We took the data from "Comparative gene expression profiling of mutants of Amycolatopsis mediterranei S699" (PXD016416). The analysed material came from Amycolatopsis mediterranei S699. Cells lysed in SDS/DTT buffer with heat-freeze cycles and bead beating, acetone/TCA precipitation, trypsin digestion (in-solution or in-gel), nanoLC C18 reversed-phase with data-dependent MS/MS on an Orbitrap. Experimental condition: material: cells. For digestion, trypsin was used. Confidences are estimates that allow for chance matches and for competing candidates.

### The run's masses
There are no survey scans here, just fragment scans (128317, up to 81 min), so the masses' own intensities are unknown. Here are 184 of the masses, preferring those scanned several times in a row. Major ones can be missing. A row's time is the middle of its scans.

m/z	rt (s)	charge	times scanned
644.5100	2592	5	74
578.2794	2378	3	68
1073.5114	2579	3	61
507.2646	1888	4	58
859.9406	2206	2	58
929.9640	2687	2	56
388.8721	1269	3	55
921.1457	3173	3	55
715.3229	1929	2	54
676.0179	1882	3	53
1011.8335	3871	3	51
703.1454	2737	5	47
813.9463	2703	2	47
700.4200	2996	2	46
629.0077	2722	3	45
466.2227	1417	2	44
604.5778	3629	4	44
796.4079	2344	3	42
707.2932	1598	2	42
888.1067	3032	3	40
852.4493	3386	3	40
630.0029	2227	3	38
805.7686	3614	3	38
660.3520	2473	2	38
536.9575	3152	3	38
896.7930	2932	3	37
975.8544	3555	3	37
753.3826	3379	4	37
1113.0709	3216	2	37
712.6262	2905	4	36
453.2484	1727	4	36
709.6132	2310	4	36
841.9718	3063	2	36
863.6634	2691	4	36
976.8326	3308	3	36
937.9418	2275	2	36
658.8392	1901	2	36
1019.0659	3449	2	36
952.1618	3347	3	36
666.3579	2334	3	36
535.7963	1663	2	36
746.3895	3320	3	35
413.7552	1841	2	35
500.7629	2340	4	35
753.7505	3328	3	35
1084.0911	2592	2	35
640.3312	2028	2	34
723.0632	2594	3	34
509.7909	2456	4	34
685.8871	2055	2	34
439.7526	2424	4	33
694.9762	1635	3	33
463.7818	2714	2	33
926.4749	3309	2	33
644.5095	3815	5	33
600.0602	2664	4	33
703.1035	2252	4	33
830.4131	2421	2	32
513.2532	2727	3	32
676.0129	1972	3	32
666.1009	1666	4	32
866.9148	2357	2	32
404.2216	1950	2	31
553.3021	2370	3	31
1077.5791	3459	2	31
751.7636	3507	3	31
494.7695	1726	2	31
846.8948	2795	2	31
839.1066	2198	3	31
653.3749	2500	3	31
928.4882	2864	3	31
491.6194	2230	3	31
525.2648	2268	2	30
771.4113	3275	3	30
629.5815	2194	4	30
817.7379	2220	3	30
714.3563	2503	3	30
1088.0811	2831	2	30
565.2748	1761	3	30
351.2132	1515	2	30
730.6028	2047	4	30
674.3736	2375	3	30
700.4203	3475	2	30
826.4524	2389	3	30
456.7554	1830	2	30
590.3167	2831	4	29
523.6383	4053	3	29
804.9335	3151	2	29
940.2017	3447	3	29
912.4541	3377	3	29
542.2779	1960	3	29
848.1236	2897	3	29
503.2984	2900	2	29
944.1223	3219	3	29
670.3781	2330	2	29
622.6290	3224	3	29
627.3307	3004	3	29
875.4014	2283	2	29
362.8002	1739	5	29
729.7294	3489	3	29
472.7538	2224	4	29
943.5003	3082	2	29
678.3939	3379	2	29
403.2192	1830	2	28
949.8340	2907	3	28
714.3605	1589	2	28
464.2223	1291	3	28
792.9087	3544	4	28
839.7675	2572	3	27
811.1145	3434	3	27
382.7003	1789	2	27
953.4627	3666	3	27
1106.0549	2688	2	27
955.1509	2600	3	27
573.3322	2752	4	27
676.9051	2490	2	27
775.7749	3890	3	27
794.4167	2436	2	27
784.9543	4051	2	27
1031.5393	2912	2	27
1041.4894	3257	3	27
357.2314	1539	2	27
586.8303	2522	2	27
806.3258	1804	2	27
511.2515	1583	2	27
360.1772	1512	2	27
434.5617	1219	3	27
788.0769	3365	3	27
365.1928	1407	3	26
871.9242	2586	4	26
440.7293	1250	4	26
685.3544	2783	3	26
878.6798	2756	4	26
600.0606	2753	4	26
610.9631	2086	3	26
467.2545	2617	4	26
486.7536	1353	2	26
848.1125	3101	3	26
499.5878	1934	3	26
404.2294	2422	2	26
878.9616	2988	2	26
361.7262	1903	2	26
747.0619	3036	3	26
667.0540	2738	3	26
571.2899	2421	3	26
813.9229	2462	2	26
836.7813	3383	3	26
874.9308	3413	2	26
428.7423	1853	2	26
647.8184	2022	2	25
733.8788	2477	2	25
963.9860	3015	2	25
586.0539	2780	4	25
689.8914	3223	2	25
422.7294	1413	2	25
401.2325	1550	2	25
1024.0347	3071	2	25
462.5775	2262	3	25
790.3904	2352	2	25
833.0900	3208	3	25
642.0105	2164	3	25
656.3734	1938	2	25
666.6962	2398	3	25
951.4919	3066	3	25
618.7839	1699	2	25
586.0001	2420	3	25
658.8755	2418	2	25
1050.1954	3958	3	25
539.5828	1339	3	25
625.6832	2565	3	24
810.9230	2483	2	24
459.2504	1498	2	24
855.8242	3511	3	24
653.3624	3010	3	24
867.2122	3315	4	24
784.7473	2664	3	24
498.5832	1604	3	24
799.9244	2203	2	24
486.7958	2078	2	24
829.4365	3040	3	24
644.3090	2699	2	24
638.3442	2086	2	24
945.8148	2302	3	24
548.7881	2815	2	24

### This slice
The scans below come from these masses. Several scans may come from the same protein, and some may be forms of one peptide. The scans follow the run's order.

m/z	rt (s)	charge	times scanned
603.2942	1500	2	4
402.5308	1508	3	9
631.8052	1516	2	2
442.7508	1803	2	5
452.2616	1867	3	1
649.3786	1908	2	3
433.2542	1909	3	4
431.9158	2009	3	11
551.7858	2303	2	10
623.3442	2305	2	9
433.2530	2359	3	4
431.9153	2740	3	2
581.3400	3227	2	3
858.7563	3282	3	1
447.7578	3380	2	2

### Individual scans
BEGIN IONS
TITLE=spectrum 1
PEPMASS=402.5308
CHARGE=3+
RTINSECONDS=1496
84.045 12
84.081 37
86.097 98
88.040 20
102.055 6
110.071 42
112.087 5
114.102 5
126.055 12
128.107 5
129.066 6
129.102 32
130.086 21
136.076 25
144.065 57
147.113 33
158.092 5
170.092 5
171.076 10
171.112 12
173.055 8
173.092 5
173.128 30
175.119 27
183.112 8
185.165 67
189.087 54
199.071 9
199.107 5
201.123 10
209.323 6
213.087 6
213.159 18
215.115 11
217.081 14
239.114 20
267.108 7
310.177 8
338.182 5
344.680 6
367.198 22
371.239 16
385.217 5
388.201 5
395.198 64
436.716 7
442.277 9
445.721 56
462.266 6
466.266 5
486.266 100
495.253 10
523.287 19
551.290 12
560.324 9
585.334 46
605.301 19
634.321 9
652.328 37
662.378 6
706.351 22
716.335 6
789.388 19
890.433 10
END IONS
Fragment annotation:
* 147.113 = y1
* 310.177 = y2
* 367.198 = y3
* 466.266 = y4
* 523.287 = y5
* 652.328 = y6
* 789.388 = y7
* 395.198 = y7^2
* 890.433 = y8
* 445.721 = y8^2
* 495.253 = y9^2
* 217.081 = b2
* 129.102 = y1-H2O
* 130.086 = y1-NH3
* 634.321 = y6-H2O
* 436.716 = y8-H2O^2
* 199.071 = b2-H2O
* 88.040 = a1
* 189.087 = a2
* 338.182 = int. VTH
* 84.045 = imm(E-H2O)
* 84.081 = imm(K-NH3)
* 102.055 = imm(E)
* 110.071 = imm(H)
* 136.076 = imm(Y)
Likeliest peptide: DTVTHEGVGYK
ID confidence: 0.99
Source protein: Monooxygenase (RAM_07135, A0A9R0NSQ1)

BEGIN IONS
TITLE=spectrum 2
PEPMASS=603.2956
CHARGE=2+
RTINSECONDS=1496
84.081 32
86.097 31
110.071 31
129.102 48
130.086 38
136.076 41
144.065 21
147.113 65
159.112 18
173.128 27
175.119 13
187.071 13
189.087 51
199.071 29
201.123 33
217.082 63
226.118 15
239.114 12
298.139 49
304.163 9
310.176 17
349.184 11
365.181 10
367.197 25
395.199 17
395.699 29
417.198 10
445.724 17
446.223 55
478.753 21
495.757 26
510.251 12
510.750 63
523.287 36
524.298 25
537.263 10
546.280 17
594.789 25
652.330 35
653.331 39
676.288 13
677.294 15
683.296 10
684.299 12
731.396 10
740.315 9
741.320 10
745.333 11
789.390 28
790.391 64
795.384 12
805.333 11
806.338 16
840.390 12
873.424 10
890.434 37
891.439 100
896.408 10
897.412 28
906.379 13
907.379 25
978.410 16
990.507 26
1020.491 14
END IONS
The same neutral mass as scan 1, in a different charge state and at about the same time. The peaks in common include that scan's y2, y3, y5, y6, y7, y7^2, y8 and y8^2.
Fragment annotation:
* 147.113 = y1
* 310.176 = y2
* 367.197 = y3
* 523.287 = y5
* 652.330 = y6
* 789.390 = y7
* 395.199 = y7^2
* 890.434 = y8
* 445.724 = y8^2
* 217.082 = b2
* 417.198 = b4
* 683.296 = b6
* 740.315 = b7
* 896.408 = b9
* 129.102 = y1-H2O
* 130.086 = y1-NH3
* 349.184 = y3-H2O
* 537.263 = y10-NH3^2
* 199.071 = b2-H2O
* 298.139 = b3-H2O
* 189.087 = a2
* 173.128 = int. TV-CO
* 187.071 = int. EG
* 201.123 = int. TV
* 239.114 = int. TH
* 84.081 = imm(K-NH3)
* 110.071 = imm(H)
* 136.076 = imm(Y)
Likeliest peptide: DTVTHEGVGYK
ID confidence: 0.99
Source protein: Monooxygenase (RAM_07135, A0A9R0NSQ1)

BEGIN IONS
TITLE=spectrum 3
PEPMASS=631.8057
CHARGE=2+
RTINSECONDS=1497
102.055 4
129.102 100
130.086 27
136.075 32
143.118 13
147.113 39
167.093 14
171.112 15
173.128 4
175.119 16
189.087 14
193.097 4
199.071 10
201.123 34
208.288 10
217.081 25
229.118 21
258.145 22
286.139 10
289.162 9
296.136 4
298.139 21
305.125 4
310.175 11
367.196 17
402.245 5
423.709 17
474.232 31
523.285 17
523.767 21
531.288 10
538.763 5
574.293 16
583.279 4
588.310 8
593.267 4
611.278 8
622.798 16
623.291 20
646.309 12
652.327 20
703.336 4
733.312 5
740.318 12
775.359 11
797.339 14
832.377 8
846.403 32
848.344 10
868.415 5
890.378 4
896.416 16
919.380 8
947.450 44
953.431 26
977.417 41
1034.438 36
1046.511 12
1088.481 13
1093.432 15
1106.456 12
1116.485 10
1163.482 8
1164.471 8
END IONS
Compared with scan 2, the neutral mass is about 57.02 Da heavier. The peaks in common include that scan's b2, y1, y2, y3, y5 and y6. Shifted by that mass, divided by the ion's charge: scan 2's b6 to 740.318, b7 to 797.339, b9 to 953.431, y7 to 846.403, y7^2 to 423.709.
Fragment annotation:
* 147.113 = y1
* 310.175 = y2
* 367.196 = y3
* 523.285 = y5
* 652.327 = y6
* 846.403 = y7
* 423.709 = y7^2
* 947.450 = y8
* 474.232 = y8^2
* 1046.511 = y9
* 523.767 = y9^2
* 574.293 = y10^2
* 217.081 = b2
* 611.278 = b5
* 740.318 = b6
* 797.339 = b7
* 896.416 = b8
* 953.431 = b9
* 1116.485 = b10
* 129.102 = y1-H2O
* 130.086 = y1-NH3
* 199.071 = b2-H2O
* 298.139 = b3-H2O
* 593.267 = b5-H2O
* 189.087 = a2
* 583.279 = a5
* 868.415 = a8
* 622.798 = prec-H2O^2
* 623.291 = prec-NH3^2
* 173.128 = int. TV-CO
* 201.123 = int. TV
* 286.139 = int. EGV
* 296.136 = int. TH[Carbamidomethyl]
* 102.055 = imm(E)
* 136.075 = imm(Y)
Likeliest peptide: DTVTH[Carbamidomethyl]EGVGYK
ID confidence: 0.90
Source protein: Monooxygenase (RAM_07135, A0A9R0NSQ1)

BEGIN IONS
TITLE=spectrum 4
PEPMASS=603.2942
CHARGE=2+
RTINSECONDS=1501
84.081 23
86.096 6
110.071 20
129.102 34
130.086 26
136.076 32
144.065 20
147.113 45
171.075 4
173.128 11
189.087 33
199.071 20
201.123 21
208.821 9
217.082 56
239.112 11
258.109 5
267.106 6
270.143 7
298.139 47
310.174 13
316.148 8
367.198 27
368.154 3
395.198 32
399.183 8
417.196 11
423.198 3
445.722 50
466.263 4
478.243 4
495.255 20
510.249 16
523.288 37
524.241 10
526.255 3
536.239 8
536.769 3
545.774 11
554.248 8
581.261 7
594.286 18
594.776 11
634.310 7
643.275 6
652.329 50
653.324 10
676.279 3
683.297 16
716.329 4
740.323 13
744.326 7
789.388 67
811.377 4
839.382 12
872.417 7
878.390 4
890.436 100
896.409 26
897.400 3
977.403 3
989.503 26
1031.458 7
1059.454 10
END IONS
The same precursor as scan 2 and at about the same time. Recurring here: that scan's y2, y3, y5, y6, y7, y7^2, y8 and y8^2.
Fragment annotation:
* 147.113 = y1
* 310.174 = y2
* 367.198 = y3
* 466.263 = y4
* 523.288 = y5
* 652.329 = y6
* 789.388 = y7
* 395.198 = y7^2
* 890.436 = y8
* 445.722 = y8^2
* 989.503 = y9
* 495.255 = y9^2
* 545.774 = y10^2
* 217.082 = b2
* 316.148 = b3
* 417.196 = b4
* 554.248 = b5
* 683.297 = b6
* 740.323 = b7
* 839.382 = b8
* 896.409 = b9
* 129.102 = y1-H2O
* 130.086 = y1-NH3
* 634.310 = y6-H2O
* 872.417 = y8-H2O
* 536.769 = y10-H2O^2
* 199.071 = b2-H2O
* 298.139 = b3-H2O
* 399.183 = b4-H2O
* 536.239 = b5-H2O
* 878.390 = b9-H2O
* 189.087 = a2
* 594.286 = prec-H2O^2
* 594.776 = prec-NH3^2
* 173.128 = int. TV-CO
* 201.123 = int. TV
* 239.112 = int. TH
* 267.106 = int. HE
* 368.154 = int. THE
* 423.198 = int. HEGV
* 84.081 = imm(K-NH3)
* 110.071 = imm(H)
* 136.076 = imm(Y)
Likeliest peptide: DTVTHEGVGYK
ID confidence: 0.99
Source protein: Monooxygenase (RAM_07135, A0A9R0NSQ1)

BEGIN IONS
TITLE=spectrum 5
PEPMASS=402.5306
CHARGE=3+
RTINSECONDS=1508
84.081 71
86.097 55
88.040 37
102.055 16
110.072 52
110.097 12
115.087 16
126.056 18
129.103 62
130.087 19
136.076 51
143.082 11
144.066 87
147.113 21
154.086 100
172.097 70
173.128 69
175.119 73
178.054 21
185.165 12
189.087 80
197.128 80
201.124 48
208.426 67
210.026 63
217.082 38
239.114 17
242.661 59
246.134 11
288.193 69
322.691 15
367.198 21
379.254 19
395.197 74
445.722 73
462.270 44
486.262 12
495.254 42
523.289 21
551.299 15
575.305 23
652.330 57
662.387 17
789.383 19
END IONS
The same precursor as scan 1 and at about the same time. Shared peaks include that scan's y1, y3, y5, y6, y7, y7^2, y8^2 and y9^2.
Fragment annotation:
* 147.113 = y1
* 367.198 = y3
* 523.289 = y5
* 652.330 = y6
* 789.383 = y7
* 395.197 = y7^2
* 445.722 = y8^2
* 495.254 = y9^2
* 217.082 = b2
* 129.103 = y1-H2O
* 130.087 = y1-NH3
* 88.040 = a1
* 189.087 = a2
* 84.081 = imm(K-NH3)
* 102.055 = imm(E)
* 110.072 = imm(H)
* 136.076 = imm(Y)
Likeliest peptide: DTVTHEGVGYK
ID confidence: 0.99
Source protein: Monooxygenase (RAM_07135, A0A9R0NSQ1)

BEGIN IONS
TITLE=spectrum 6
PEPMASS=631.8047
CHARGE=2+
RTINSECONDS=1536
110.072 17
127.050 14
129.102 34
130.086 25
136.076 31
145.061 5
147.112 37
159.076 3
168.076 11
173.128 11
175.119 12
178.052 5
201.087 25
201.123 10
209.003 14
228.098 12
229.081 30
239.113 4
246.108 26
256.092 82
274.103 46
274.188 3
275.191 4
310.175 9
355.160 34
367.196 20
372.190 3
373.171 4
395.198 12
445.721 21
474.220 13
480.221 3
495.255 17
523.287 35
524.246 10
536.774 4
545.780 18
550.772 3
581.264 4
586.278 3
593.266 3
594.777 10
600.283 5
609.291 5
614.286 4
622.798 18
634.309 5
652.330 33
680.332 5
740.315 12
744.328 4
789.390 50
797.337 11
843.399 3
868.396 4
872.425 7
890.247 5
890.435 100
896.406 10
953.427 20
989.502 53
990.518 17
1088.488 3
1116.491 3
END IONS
The same precursor as scan 3. A modification may sit on another residue here, which would move the fragments between the two sites. The peaks in common include that scan's b8, b9, b10, y1, y2, y3, y5 and y6.
Fragment annotation:
* 147.112 = y1
* 310.175 = y2
* 367.196 = y3
* 523.287 = y5
* 652.330 = y6
* 789.390 = y7
* 395.198 = y7^2
* 890.435 = y8
* 445.721 = y8^2
* 989.502 = y9
* 495.255 = y9^2
* 545.780 = y10^2
* 274.103 = b2
* 373.171 = b3
* 474.220 = b4
* 740.315 = b6
* 797.337 = b7
* 896.406 = b8
* 953.427 = b9
* 1116.491 = b10
* 129.102 = y1-H2O
* 130.086 = y1-NH3
* 872.425 = y8-H2O
* 536.774 = y10-H2O^2
* 256.092 = b2-H2O
* 355.160 = b3-H2O
* 593.266 = b5-H2O
* 145.061 = a1
* 246.108 = a2
* 622.798 = prec-H2O^2
* 173.128 = int. TV-CO
* 201.123 = int. TV
* 239.113 = int. TH
* 110.072 = imm(H)
* 136.076 = imm(Y)
Likeliest peptide: [Carbamidomethyl]-DTVTHEGVGYK
ID confidence: 0.60
Runners-up: D[Carbamidomethyl]TVTHEGVGYK 0.30
The fragments leave the site open.
Source protein: Monooxygenase (RAM_07135, A0A9R0NSQ1)

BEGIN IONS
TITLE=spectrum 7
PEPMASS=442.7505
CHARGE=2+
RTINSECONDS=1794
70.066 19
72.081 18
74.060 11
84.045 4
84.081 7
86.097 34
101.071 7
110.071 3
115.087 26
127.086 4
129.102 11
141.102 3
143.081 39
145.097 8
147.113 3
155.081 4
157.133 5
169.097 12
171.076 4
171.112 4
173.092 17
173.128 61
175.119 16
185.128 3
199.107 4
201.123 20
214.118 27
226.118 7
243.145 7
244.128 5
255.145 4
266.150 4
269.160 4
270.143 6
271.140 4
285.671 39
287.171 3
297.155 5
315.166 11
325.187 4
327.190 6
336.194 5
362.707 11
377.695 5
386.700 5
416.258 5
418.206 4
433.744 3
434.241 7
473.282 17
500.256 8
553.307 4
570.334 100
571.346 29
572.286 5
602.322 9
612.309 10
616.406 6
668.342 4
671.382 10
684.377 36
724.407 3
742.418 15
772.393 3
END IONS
Fragment annotation:
* 175.119 = y1
* 416.258 = y4
* 473.282 = y5
* 570.334 = y6
* 285.671 = y6^2
* 671.382 = y7
* 336.194 = y7^2
* 742.418 = y8
* 143.081 = b2
* 214.118 = b3
* 315.166 = b4
* 553.307 = y6-NH3
* 327.190 = y7-H2O^2
* 724.407 = y8-H2O
* 362.707 = y8-H2O^2
* 297.155 = b4-H2O
* 115.087 = a2
* 287.171 = a4
* 433.744 = prec-H2O^2
* 434.241 = prec-NH3^2
* 127.086 = int. PG-CO
* 145.097 = int. AT-CO
* 155.081 = int. PG
* 157.133 = int. IA-CO
* 171.112 = int. GI
* 173.092 = int. AT
* 185.128 = int. IA
* 199.107 = int. TP
* 226.118 = int. AAT-H2O
* 244.128 = int. AAT
* 270.143 = int. ATP
* 325.187 = int. PGGI
* 70.066 = imm(P)
* 74.060 = imm(T)
* 86.097 = imm(L/I)
Likeliest peptide: AAATPGGIAR
ID confidence: 0.99
Source protein: Monooxygenase (RAM_07135, A0A9R0NSQ1)

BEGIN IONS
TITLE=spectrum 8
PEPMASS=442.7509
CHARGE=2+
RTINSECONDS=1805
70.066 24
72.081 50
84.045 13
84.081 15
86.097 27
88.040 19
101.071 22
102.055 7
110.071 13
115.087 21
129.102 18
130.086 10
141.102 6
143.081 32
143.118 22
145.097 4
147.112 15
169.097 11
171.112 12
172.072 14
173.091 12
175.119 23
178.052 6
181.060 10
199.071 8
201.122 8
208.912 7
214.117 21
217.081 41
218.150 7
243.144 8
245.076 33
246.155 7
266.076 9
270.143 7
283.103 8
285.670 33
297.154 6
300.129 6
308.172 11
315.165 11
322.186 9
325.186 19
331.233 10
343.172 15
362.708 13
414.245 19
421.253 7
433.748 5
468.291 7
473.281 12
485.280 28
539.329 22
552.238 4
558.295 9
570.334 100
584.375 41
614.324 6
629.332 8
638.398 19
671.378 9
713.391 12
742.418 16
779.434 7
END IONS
Same precursor as scan 7 and at about the same time. Recurring here: that scan's b3, b4, y1, y5, y6, y6^2, y7 and y8.
Fragment annotation:
* 175.119 = y1
* 246.155 = y2
* 473.281 = y5
* 570.334 = y6
* 285.670 = y6^2
* 671.378 = y7
* 742.418 = y8
* 143.081 = b2
* 214.117 = b3
* 315.165 = b4
* 362.708 = y8-H2O^2
* 297.154 = b4-H2O
* 115.087 = a2
* 433.748 = prec-H2O^2
* 270.143 = int. ATP
* 325.186 = int. PGGI
* 70.066 = imm(P)
* 86.097 = imm(L/I)
Likeliest peptide: AAATPGGIAR
ID confidence: 0.99
Source protein: Monooxygenase (RAM_07135, A0A9R0NSQ1)

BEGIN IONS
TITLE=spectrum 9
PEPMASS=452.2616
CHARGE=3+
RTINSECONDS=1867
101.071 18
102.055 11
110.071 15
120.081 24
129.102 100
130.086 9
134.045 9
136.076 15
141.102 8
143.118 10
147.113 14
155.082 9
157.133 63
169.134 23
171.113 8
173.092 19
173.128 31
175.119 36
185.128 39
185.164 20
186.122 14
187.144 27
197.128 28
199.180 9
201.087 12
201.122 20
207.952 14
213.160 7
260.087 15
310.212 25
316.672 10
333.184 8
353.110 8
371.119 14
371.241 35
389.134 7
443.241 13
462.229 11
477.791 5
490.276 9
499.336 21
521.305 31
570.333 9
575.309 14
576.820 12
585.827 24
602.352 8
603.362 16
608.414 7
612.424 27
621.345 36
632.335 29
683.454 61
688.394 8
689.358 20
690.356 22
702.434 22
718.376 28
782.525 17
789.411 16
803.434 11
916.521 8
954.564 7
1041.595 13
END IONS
Fragment annotation:
* 175.119 = y1
* 371.241 = y3
* 186.122 = y3^2
* 499.336 = y4
* 612.424 = y5
* 683.454 = y6
* 782.525 = y7
* 954.564 = y8
* 477.791 = y8^2
* 1041.595 = y9
* 521.305 = y9^2
* 585.827 = y10^2
* 621.345 = y11^2
* 185.128 = b2
* 576.820 = y10-H2O^2
* 157.133 = a2
* 102.055 = imm(E)
Likeliest peptide: IAESD[Carbamidomethyl]VALKPVR
ID confidence: 0.90
Source protein: Monooxygenase (RAM_07135, A0A9R0NSQ1)

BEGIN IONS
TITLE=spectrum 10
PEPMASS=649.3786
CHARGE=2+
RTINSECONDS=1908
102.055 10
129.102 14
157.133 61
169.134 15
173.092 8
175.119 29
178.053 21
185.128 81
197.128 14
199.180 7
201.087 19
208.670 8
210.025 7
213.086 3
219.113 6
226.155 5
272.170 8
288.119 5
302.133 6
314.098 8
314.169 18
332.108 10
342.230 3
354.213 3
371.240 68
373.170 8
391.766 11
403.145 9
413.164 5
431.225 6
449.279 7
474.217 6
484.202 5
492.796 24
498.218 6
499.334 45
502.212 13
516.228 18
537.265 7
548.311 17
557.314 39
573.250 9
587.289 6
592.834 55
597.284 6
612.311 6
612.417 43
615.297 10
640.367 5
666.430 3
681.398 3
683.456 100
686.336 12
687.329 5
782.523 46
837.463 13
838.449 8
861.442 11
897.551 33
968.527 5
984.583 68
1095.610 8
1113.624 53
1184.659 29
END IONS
Against scan 9, the neutral mass is about 57.02 Da lighter. The peaks in common include scan 9's b2, y1, y3, y4, y5, y6 and y7. Moved by the same mass, divided by the ion's charge: scan 9's y8 to 897.551, y8^2 to 449.279, y9 to 984.583, y9^2 to 492.796, y10^2 to 557.314.
Fragment annotation:
* 175.119 = y1
* 371.240 = y3
* 499.334 = y4
* 612.417 = y5
* 683.456 = y6
* 342.230 = y6^2
* 782.523 = y7
* 391.766 = y7^2
* 897.551 = y8
* 449.279 = y8^2
* 984.583 = y9
* 492.796 = y9^2
* 1113.624 = y10
* 557.314 = y10^2
* 1184.659 = y11
* 592.834 = y11^2
* 185.128 = b2
* 314.169 = b3
* 516.228 = b5
* 615.297 = b6
* 686.336 = b7
* 354.213 = y3-NH3
* 666.430 = y6-NH3
* 1095.610 = y10-H2O
* 548.311 = y10-H2O^2
* 498.218 = b5-H2O
* 597.284 = b6-H2O
* 157.133 = a2
* 640.367 = prec-H2O^2
* 169.134 = int. PV-CO
* 173.092 = int. AE-CO
* 197.128 = int. PV
* 201.087 = int. AE
* 226.155 = int. KP
* 288.119 = int. AES
* 302.133 = int. SDV
* 314.098 = int. ESD-H2O
* 332.108 = int. ESD
* 373.170 = int. SDVA
* 403.145 = int. AESD
* 102.055 = imm(E)
Likeliest peptide: IAESDVALKPVR
ID confidence: 0.99
Source protein: Monooxygenase (RAM_07135, A0A9R0NSQ1)

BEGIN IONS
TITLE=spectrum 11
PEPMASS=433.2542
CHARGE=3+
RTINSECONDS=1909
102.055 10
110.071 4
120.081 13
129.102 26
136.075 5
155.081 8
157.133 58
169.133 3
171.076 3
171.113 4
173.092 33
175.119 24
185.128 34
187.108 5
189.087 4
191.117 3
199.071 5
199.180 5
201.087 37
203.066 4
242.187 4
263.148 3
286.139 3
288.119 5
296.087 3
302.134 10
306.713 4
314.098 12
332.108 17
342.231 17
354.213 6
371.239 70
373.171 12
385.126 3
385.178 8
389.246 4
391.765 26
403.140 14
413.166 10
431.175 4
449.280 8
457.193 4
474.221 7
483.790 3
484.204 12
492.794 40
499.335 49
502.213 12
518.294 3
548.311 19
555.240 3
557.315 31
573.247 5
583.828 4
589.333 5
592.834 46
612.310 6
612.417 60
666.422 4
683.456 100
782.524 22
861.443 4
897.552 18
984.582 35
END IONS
The same neutral mass as scan 10, at another charge and at about the same time. Recurring here: scan 10's y7, y7^2, y8, y8^2, y9, y9^2, y10^2 and y11^2.
Fragment annotation:
* 175.119 = y1
* 371.239 = y3
* 499.335 = y4
* 612.417 = y5
* 306.713 = y5^2
* 683.456 = y6
* 342.231 = y6^2
* 782.524 = y7
* 391.765 = y7^2
* 897.552 = y8
* 449.280 = y8^2
* 984.582 = y9
* 492.794 = y9^2
* 557.315 = y10^2
* 592.834 = y11^2
* 185.128 = b2
* 354.213 = y3-NH3
* 483.790 = y9-H2O^2
* 548.311 = y10-H2O^2
* 583.828 = y11-H2O^2
* 157.133 = a2
* 171.113 = int. VA
* 173.092 = int. AE-CO
* 201.087 = int. AE
* 203.066 = int. SD
* 242.187 = int. LK
* 286.139 = int. DVA
* 288.119 = int. AES
* 302.134 = int. SDV
* 314.098 = int. ESD-H2O
* 332.108 = int. ESD
* 373.171 = int. SDVA
* 431.175 = int. ESDV
* 102.055 = imm(E)
Likeliest peptide: IAESDVALKPVR
ID confidence: 0.99
Source protein: Monooxygenase (RAM_07135, A0A9R0NSQ1)

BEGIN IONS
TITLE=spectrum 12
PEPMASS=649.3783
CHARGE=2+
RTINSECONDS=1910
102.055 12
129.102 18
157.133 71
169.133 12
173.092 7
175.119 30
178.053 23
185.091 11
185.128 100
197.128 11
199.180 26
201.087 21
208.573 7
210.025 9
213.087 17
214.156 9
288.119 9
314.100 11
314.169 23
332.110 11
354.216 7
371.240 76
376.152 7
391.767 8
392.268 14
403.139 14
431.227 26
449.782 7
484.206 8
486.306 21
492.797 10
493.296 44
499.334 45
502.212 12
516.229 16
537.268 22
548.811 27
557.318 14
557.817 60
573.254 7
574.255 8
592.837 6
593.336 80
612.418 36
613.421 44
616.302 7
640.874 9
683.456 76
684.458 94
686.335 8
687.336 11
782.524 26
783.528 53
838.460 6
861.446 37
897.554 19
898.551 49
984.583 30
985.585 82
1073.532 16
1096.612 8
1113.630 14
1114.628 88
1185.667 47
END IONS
Same precursor as scan 10 and at about the same time. Shared peaks include that scan's y7, y7^2, y8, y9, y9^2, y10, y10^2 and y11^2.
Fragment annotation:
* 175.119 = y1
* 371.240 = y3
* 499.334 = y4
* 612.418 = y5
* 683.456 = y6
* 782.524 = y7
* 391.767 = y7^2
* 897.554 = y8
* 984.583 = y9
* 492.797 = y9^2
* 1113.630 = y10
* 557.318 = y10^2
* 592.837 = y11^2
* 185.128 = b2
* 314.169 = b3
* 516.229 = b5
* 686.335 = b7
* 354.216 = y3-NH3
* 1096.612 = y10-NH3
* 157.133 = a2
* 288.119 = int. AES
* 314.100 = int. ESD-H2O
* 332.110 = int. ESD
* 102.055 = imm(E)
Likeliest peptide: IAESDVALKPVR
ID confidence: 0.99
Source protein: Monooxygenase (RAM_07135, A0A9R0NSQ1)

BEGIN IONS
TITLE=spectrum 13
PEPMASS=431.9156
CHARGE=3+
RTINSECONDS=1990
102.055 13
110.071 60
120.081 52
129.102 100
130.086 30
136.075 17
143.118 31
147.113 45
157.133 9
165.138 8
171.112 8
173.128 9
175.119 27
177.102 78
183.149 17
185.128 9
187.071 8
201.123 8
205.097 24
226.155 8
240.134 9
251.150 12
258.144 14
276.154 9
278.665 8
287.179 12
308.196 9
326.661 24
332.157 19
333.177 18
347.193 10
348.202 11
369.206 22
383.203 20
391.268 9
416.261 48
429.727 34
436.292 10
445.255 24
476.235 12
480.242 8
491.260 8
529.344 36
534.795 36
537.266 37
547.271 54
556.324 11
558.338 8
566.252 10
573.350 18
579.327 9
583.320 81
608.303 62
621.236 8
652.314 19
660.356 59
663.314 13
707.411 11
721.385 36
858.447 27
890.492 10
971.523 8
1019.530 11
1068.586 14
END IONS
Fragment annotation:
* 147.113 = y1
* 276.154 = y2
* 333.177 = y3
* 480.242 = y4
* 537.266 = y5
* 608.303 = y6
* 721.385 = y7
* 858.447 = y8
* 429.727 = y8^2
* 971.523 = y9
* 1068.586 = y10
* 534.795 = y10^2
* 583.320 = y11^2
* 226.155 = b2
* 436.292 = b4
* 573.350 = b5
* 287.179 = b5^2
* 129.102 = y1-H2O
* 130.086 = y1-NH3
* 258.144 = y2-H2O
* 556.324 = b5-NH3
* 278.665 = b5-NH3^2
* 157.133 = int. LA-CO
* 185.128 = int. LA
* 187.071 = int. GE
* 251.150 = int. IH
* 308.196 = int. PPI
* 348.202 = int. PIH
* 445.255 = int. PPIH
* 558.338 = int. PPIHL
* 102.055 = imm(E)
* 110.071 = imm(H)
* 120.081 = imm(F)
Likeliest peptide: KPPIHLAGFGEK
ID confidence: 0.99
Source protein: Monooxygenase (RAM_07135, A0A9R0NSQ1)
Further peaks fit a co-eluting peptide: GFLAEAEK (2+, m/z 432.73): b2 205.097, y3 347.193, y4 476.235, y5 547.271, y6 660.356

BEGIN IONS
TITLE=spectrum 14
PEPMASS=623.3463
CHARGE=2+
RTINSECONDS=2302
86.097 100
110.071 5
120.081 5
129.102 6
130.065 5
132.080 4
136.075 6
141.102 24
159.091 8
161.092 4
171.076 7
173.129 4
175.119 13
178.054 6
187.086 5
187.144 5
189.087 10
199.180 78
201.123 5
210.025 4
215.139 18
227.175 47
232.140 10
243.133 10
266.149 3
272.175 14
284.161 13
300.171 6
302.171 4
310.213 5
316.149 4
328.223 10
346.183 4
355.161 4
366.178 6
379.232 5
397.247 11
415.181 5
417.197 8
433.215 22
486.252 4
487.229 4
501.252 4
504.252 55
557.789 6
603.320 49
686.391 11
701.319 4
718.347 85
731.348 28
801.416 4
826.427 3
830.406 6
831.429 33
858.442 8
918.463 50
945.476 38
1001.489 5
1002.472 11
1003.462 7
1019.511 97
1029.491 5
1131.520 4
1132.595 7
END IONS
Fragment annotation:
* 175.119 = y1
* 232.140 = y2
* 346.183 = y3
* 433.215 = y4
* 504.252 = y5
* 603.320 = y6
* 718.347 = y7
* 831.429 = y8
* 918.463 = y9
* 1019.511 = y10
* 1132.595 = y11
* 227.175 = b2
* 328.223 = b3
* 487.229 = y5-NH3
* 701.319 = y7-NH3
* 501.252 = y10-H2O^2
* 310.213 = b3-H2O
* 397.247 = b4-H2O
* 199.180 = a2
* 161.092 = int. TS-CO
* 171.076 = int. TS-H2O
* 173.129 = int. SL-CO
* 187.144 = int. LT-CO
* 189.087 = int. TS
* 201.123 = int. SL
* 215.139 = int. LT
* 284.161 = int. LTS-H2O
* 302.171 = int. LTS
* 316.149 = int. SLD
* 417.197 = int. TSLD
* 86.097 = imm(L/I)
Likeliest peptide: LLTSLDVASNGR
ID confidence: 0.99
Source protein: Monooxygenase (RAM_07135, A0A9R0NSQ1)

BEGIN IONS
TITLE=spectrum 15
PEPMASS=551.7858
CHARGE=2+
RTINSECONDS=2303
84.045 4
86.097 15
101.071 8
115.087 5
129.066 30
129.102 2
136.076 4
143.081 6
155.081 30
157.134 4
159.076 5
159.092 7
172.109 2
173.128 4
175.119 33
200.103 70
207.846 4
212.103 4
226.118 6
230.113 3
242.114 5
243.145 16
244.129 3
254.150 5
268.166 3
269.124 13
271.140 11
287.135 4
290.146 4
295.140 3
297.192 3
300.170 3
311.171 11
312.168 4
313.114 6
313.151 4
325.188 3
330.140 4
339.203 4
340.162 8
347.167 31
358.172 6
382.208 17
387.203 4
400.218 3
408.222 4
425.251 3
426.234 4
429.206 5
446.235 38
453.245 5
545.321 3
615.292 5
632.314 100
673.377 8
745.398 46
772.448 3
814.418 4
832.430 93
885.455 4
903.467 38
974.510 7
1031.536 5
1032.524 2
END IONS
Fragment annotation:
* 175.119 = y1
* 290.146 = y2
* 347.167 = y3
* 446.235 = y4
* 632.314 = y5
* 745.398 = y6
* 832.430 = y7
* 903.467 = y8
* 974.510 = y9
* 129.066 = b2
* 200.103 = b3
* 271.140 = b4
* 358.172 = b5
* 330.140 = y3-NH3
* 429.206 = y4-NH3
* 615.292 = y5-NH3
* 814.418 = y7-H2O
* 885.455 = y8-H2O
* 340.162 = b5-H2O
* 453.245 = b6-H2O
* 101.071 = a2
* 172.109 = a3
* 243.145 = a4
* 115.087 = int. AA-CO
* 143.081 = int. AA
* 159.076 = int. AS
* 212.103 = int. AAS-H2O
* 230.113 = int. AAS
* 287.135 = int. GAAS
* 300.170 = int. LW
* 387.203 = int. SLW
* 86.097 = imm(L/I)
* 159.092 = imm(W)
Likeliest peptide: AGAASLWVGDR
ID confidence: 0.99
Source protein: Monooxygenase (RAM_07135, A0A9R0NSQ1)

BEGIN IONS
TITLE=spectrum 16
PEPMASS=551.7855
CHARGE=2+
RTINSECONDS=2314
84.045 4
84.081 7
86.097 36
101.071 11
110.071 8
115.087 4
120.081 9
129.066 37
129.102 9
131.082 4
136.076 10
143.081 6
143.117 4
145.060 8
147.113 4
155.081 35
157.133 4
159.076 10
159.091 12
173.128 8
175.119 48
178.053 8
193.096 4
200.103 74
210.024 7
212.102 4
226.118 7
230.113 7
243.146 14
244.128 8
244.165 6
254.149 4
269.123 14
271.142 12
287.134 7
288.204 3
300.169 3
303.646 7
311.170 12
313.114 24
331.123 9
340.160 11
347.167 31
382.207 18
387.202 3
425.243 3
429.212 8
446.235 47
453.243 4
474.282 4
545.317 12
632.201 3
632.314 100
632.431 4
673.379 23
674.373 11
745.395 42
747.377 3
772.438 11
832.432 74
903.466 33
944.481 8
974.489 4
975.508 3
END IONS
Same precursor as scan 15 and at about the same time. Shared peaks include that scan's b4, y1, y3, y4, y5, y6, y7 and y8.
Fragment annotation:
* 175.119 = y1
* 347.167 = y3
* 446.235 = y4
* 632.314 = y5
* 745.395 = y6
* 832.432 = y7
* 903.466 = y8
* 129.066 = b2
* 200.103 = b3
* 271.142 = b4
* 429.212 = y4-NH3
* 340.160 = b5-H2O
* 453.243 = b6-H2O
* 101.071 = a2
* 243.146 = a4
* 115.087 = int. AA-CO
* 131.082 = int. AS-CO
* 143.081 = int. AA
* 159.076 = int. AS
* 212.102 = int. AAS-H2O
* 230.113 = int. AAS
* 287.134 = int. GAAS
* 300.169 = int. LW
* 387.202 = int. SLW
* 86.097 = imm(L/I)
* 159.091 = imm(W)
Likeliest peptide: AGAASLWVGDR
ID confidence: 0.99
Source protein: Monooxygenase (RAM_07135, A0A9R0NSQ1)

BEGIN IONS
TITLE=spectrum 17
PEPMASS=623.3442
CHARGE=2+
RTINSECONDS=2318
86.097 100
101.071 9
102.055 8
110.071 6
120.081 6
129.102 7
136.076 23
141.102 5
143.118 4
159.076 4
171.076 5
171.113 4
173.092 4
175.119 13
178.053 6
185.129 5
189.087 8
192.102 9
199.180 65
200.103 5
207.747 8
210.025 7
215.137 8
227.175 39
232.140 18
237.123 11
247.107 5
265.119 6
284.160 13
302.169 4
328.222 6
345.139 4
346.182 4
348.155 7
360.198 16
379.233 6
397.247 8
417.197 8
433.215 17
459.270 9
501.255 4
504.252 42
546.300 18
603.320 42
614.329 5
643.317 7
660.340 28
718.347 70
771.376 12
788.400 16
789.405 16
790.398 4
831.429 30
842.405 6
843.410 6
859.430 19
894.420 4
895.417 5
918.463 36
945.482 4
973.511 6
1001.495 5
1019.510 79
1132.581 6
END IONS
Same precursor as scan 14 and at about the same time. The peaks in common include scan 14's y3, y4, y5, y6, y7, y8, y9 and y10.
Fragment annotation:
* 175.119 = y1
* 232.140 = y2
* 346.182 = y3
* 433.215 = y4
* 504.252 = y5
* 603.320 = y6
* 718.347 = y7
* 831.429 = y8
* 918.463 = y9
* 1019.510 = y10
* 227.175 = b2
* 328.222 = b3
* 1001.495 = y10-H2O
* 501.255 = y10-H2O^2
* 397.247 = b4-H2O
* 199.180 = a2
* 143.118 = int. VA-CO
* 159.076 = int. AS
* 171.076 = int. TS-H2O
* 171.113 = int. VA
* 189.087 = int. TS
* 215.137 = int. LT
* 284.160 = int. LTS-H2O
* 302.169 = int. LTS
* 417.197 = int. TSLD
* 86.097 = imm(L/I)
Likeliest peptide: LLTSLDVASNGR
ID confidence: 0.99
Source protein: Monooxygenase (RAM_07135, A0A9R0NSQ1)
Further peaks fit a co-eluting peptide: YTTALGSAELAQNSVQGR (3+, m/z 622.65): b2 265.119, y3 360.198, y4 459.270, y5 546.300, y6 660.340, y7 788.400, b9 894.420

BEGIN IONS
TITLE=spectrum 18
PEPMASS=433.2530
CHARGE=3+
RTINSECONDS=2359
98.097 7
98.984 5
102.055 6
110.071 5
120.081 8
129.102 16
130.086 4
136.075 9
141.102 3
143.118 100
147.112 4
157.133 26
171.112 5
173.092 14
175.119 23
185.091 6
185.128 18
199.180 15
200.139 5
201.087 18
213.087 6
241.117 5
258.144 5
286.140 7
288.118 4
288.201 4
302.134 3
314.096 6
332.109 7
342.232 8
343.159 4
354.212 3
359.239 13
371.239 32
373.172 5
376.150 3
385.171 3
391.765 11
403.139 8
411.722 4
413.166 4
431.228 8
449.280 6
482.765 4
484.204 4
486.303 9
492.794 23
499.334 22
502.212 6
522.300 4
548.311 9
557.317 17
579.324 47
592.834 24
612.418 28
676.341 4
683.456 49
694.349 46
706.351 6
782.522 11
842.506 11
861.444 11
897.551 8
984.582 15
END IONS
Same precursor as scan 11, but 7 min later. The peaks in common include scan 11's y7, y7^2, y8, y8^2, y9, y9^2, y10^2 and y11^2.
Fragment annotation:
* 175.119 = y1
* 371.239 = y3
* 499.334 = y4
* 612.418 = y5
* 683.456 = y6
* 342.232 = y6^2
* 782.522 = y7
* 391.765 = y7^2
* 897.551 = y8
* 449.280 = y8^2
* 984.582 = y9
* 492.794 = y9^2
* 557.317 = y10^2
* 592.834 = y11^2
* 185.128 = b2
* 354.212 = y3-NH3
* 548.311 = y10-H2O^2
* 157.133 = a2
* 143.118 = int. VA-CO
* 171.112 = int. VA
* 173.092 = int. AE-CO
* 201.087 = int. AE
* 286.140 = int. DVA
* 288.118 = int. AES
* 302.134 = int. SDV
* 314.096 = int. ESD-H2O
* 332.109 = int. ESD
* 373.172 = int. SDVA
* 102.055 = imm(E)
Likeliest peptide: IAESDVALKPVR
ID confidence: 0.99
Source protein: Monooxygenase (RAM_07135, A0A9R0NSQ1)

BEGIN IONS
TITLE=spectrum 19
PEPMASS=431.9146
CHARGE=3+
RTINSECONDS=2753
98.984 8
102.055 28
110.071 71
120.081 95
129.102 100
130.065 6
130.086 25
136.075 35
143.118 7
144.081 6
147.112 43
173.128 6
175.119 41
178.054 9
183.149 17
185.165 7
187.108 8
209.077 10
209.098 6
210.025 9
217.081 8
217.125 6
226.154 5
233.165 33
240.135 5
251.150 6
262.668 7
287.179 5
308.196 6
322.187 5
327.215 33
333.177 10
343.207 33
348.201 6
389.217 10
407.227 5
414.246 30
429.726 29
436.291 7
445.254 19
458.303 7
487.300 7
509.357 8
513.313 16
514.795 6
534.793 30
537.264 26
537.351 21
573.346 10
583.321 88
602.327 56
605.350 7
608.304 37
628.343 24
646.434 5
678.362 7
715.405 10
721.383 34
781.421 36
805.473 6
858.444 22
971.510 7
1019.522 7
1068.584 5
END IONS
Same precursor as scan 13, but 13 min later. Shared peaks include scan 13's y5, y6, y7, y8, y8^2, y10, y10^2 and y11^2.
Fragment annotation:
* 147.112 = y1
* 333.177 = y3
* 537.264 = y5
* 608.304 = y6
* 721.383 = y7
* 858.444 = y8
* 429.726 = y8^2
* 1068.584 = y10
* 534.793 = y10^2
* 583.321 = y11^2
* 389.217 = y11^3
* 226.154 = b2
* 436.291 = b4
* 573.346 = b5
* 287.179 = b5^2
* 129.102 = y1-H2O
* 130.086 = y1-NH3
* 251.150 = int. IH
* 308.196 = int. PPI
* 322.187 = int. HLA
* 348.201 = int. PIH
* 445.254 = int. PPIH
* 102.055 = imm(E)
* 110.071 = imm(H)
* 120.081 = imm(F)
Likeliest peptide: KPPIHLAGFGEK
ID confidence: 0.99
Source protein: Monooxygenase (RAM_07135, A0A9R0NSQ1)

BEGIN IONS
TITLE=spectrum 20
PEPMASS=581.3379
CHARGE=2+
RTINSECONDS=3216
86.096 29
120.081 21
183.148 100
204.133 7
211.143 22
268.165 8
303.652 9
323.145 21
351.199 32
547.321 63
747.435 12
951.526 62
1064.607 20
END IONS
Fragment annotation:
* 204.133 = y2
* 351.199 = y3
* 547.321 = y5
* 747.435 = y7
* 951.526 = y9
* 1064.607 = y10
* 211.143 = b2
* 268.165 = b3
* 183.148 = a2
* 86.096 = imm(L/I)
* 120.081 = imm(F)
Likeliest peptide: PLGFSLPVFGK
ID confidence: 0.99
Source protein: Monooxygenase (RAM_07135, A0A9R0NSQ1)

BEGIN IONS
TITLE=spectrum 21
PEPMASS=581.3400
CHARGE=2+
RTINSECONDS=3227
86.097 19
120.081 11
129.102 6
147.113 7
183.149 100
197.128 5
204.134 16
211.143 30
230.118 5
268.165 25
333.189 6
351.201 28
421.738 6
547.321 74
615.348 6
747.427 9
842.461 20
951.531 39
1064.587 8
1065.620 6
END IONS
The same precursor as scan 20 and at about the same time. The peaks in common include scan 20's b2, b3, y2, y3, y5, y7 and y9.
Fragment annotation:
* 147.113 = y1
* 204.134 = y2
* 351.201 = y3
* 547.321 = y5
* 747.427 = y7
* 951.531 = y9
* 211.143 = b2
* 268.165 = b3
* 615.348 = b6
* 129.102 = y1-H2O
* 333.189 = y3-H2O
* 183.149 = a2
* 197.128 = int. PV
* 86.097 = imm(L/I)
* 120.081 = imm(F)
Likeliest peptide: PLGFSLPVFGK
ID confidence: 0.99
Source protein: Monooxygenase (RAM_07135, A0A9R0NSQ1)

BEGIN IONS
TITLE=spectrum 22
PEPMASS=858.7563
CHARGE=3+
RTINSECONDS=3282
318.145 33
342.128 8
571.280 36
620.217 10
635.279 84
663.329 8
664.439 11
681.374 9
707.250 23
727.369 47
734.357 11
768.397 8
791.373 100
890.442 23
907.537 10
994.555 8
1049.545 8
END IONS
Fragment annotation:
* 635.279 = y5
* 318.145 = y5^2
* 734.357 = y6
* 791.373 = y7
* 890.442 = y8
* 664.439 = b7
* 907.537 = b9
* 994.555 = b10
* 571.280 = y5-CH4SO
* 727.369 = y7-CH4SO
* 342.128 = int. PDE
* 620.217 = int. PDEYD
Likeliest peptide: LLPGLGIGWSPDEYDAVGVPM[Oxidation]SER
ID confidence: 0.90
Source protein: Monooxygenase (RAM_07135, A0A9R0NSQ1)

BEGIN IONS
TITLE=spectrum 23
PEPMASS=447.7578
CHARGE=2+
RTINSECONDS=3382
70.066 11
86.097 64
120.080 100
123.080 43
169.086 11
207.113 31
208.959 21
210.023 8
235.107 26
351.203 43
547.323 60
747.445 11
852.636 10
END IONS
Relative to scan 20, this peptide measures about 267.16 Da lighter. Recurring here: scan 20's y3, y5 and y7.
Fragment annotation:
* 351.203 = y3
* 547.323 = y5
* 747.445 = y7
* 235.107 = b2
* 207.113 = a2
* 70.066 = imm(P)
* 86.097 = imm(L/I)
* 120.080 = imm(F)
Likeliest peptide: FSLPVFGK
ID confidence: 0.98
Source protein: Monooxygenase (RAM_07135, A0A9R0NSQ1)

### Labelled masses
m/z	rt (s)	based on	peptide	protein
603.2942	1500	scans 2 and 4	DTVTHEGVGYK	Monooxygenase (A0A9R0NSQ1)
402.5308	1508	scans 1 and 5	DTVTHEGVGYK	Monooxygenase (A0A9R0NSQ1)
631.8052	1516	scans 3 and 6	DTVTH[Carbamidomethyl]EGVGYK	Monooxygenase (A0A9R0NSQ1)
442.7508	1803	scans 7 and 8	AAATPGGIAR	Monooxygenase (A0A9R0NSQ1)
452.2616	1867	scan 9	IAESD[Carbamidomethyl]VALKPVR	Monooxygenase (A0A9R0NSQ1)
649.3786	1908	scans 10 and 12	IAESDVALKPVR	Monooxygenase (A0A9R0NSQ1)
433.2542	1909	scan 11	IAESDVALKPVR	Monooxygenase (A0A9R0NSQ1)
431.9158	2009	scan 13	KPPIHLAGFGEK	Monooxygenase (A0A9R0NSQ1)
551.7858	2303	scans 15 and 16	AGAASLWVGDR	Monooxygenase (A0A9R0NSQ1)
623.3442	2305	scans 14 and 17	LLTSLDVASNGR	Monooxygenase (A0A9R0NSQ1)
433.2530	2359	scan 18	IAESDVALKPVR	Monooxygenase (A0A9R0NSQ1)
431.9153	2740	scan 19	KPPIHLAGFGEK	Monooxygenase (A0A9R0NSQ1)
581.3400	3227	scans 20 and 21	PLGFSLPVFGK	Monooxygenase (A0A9R0NSQ1)
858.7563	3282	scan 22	LLPGLGIGWSPDEYDAVGVPM[Oxidation]SER	Monooxygenase (A0A9R0NSQ1)
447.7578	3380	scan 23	FSLPVFGK	Monooxygenase (A0A9R0NSQ1)

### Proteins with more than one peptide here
- Scans 1, 2, 3, 4, 5, 6, 7, 8, 9, 10, 11, 12, 13, 14, 15, 16, 17, 18, 19, 20, 21, 22 and 23: 9 peptides of Monooxygenase (RAM_07135, A0A9R0NSQ1). These scans cover residues 2-22, 30-40, 101-136 and 154-188 of its 297 residues.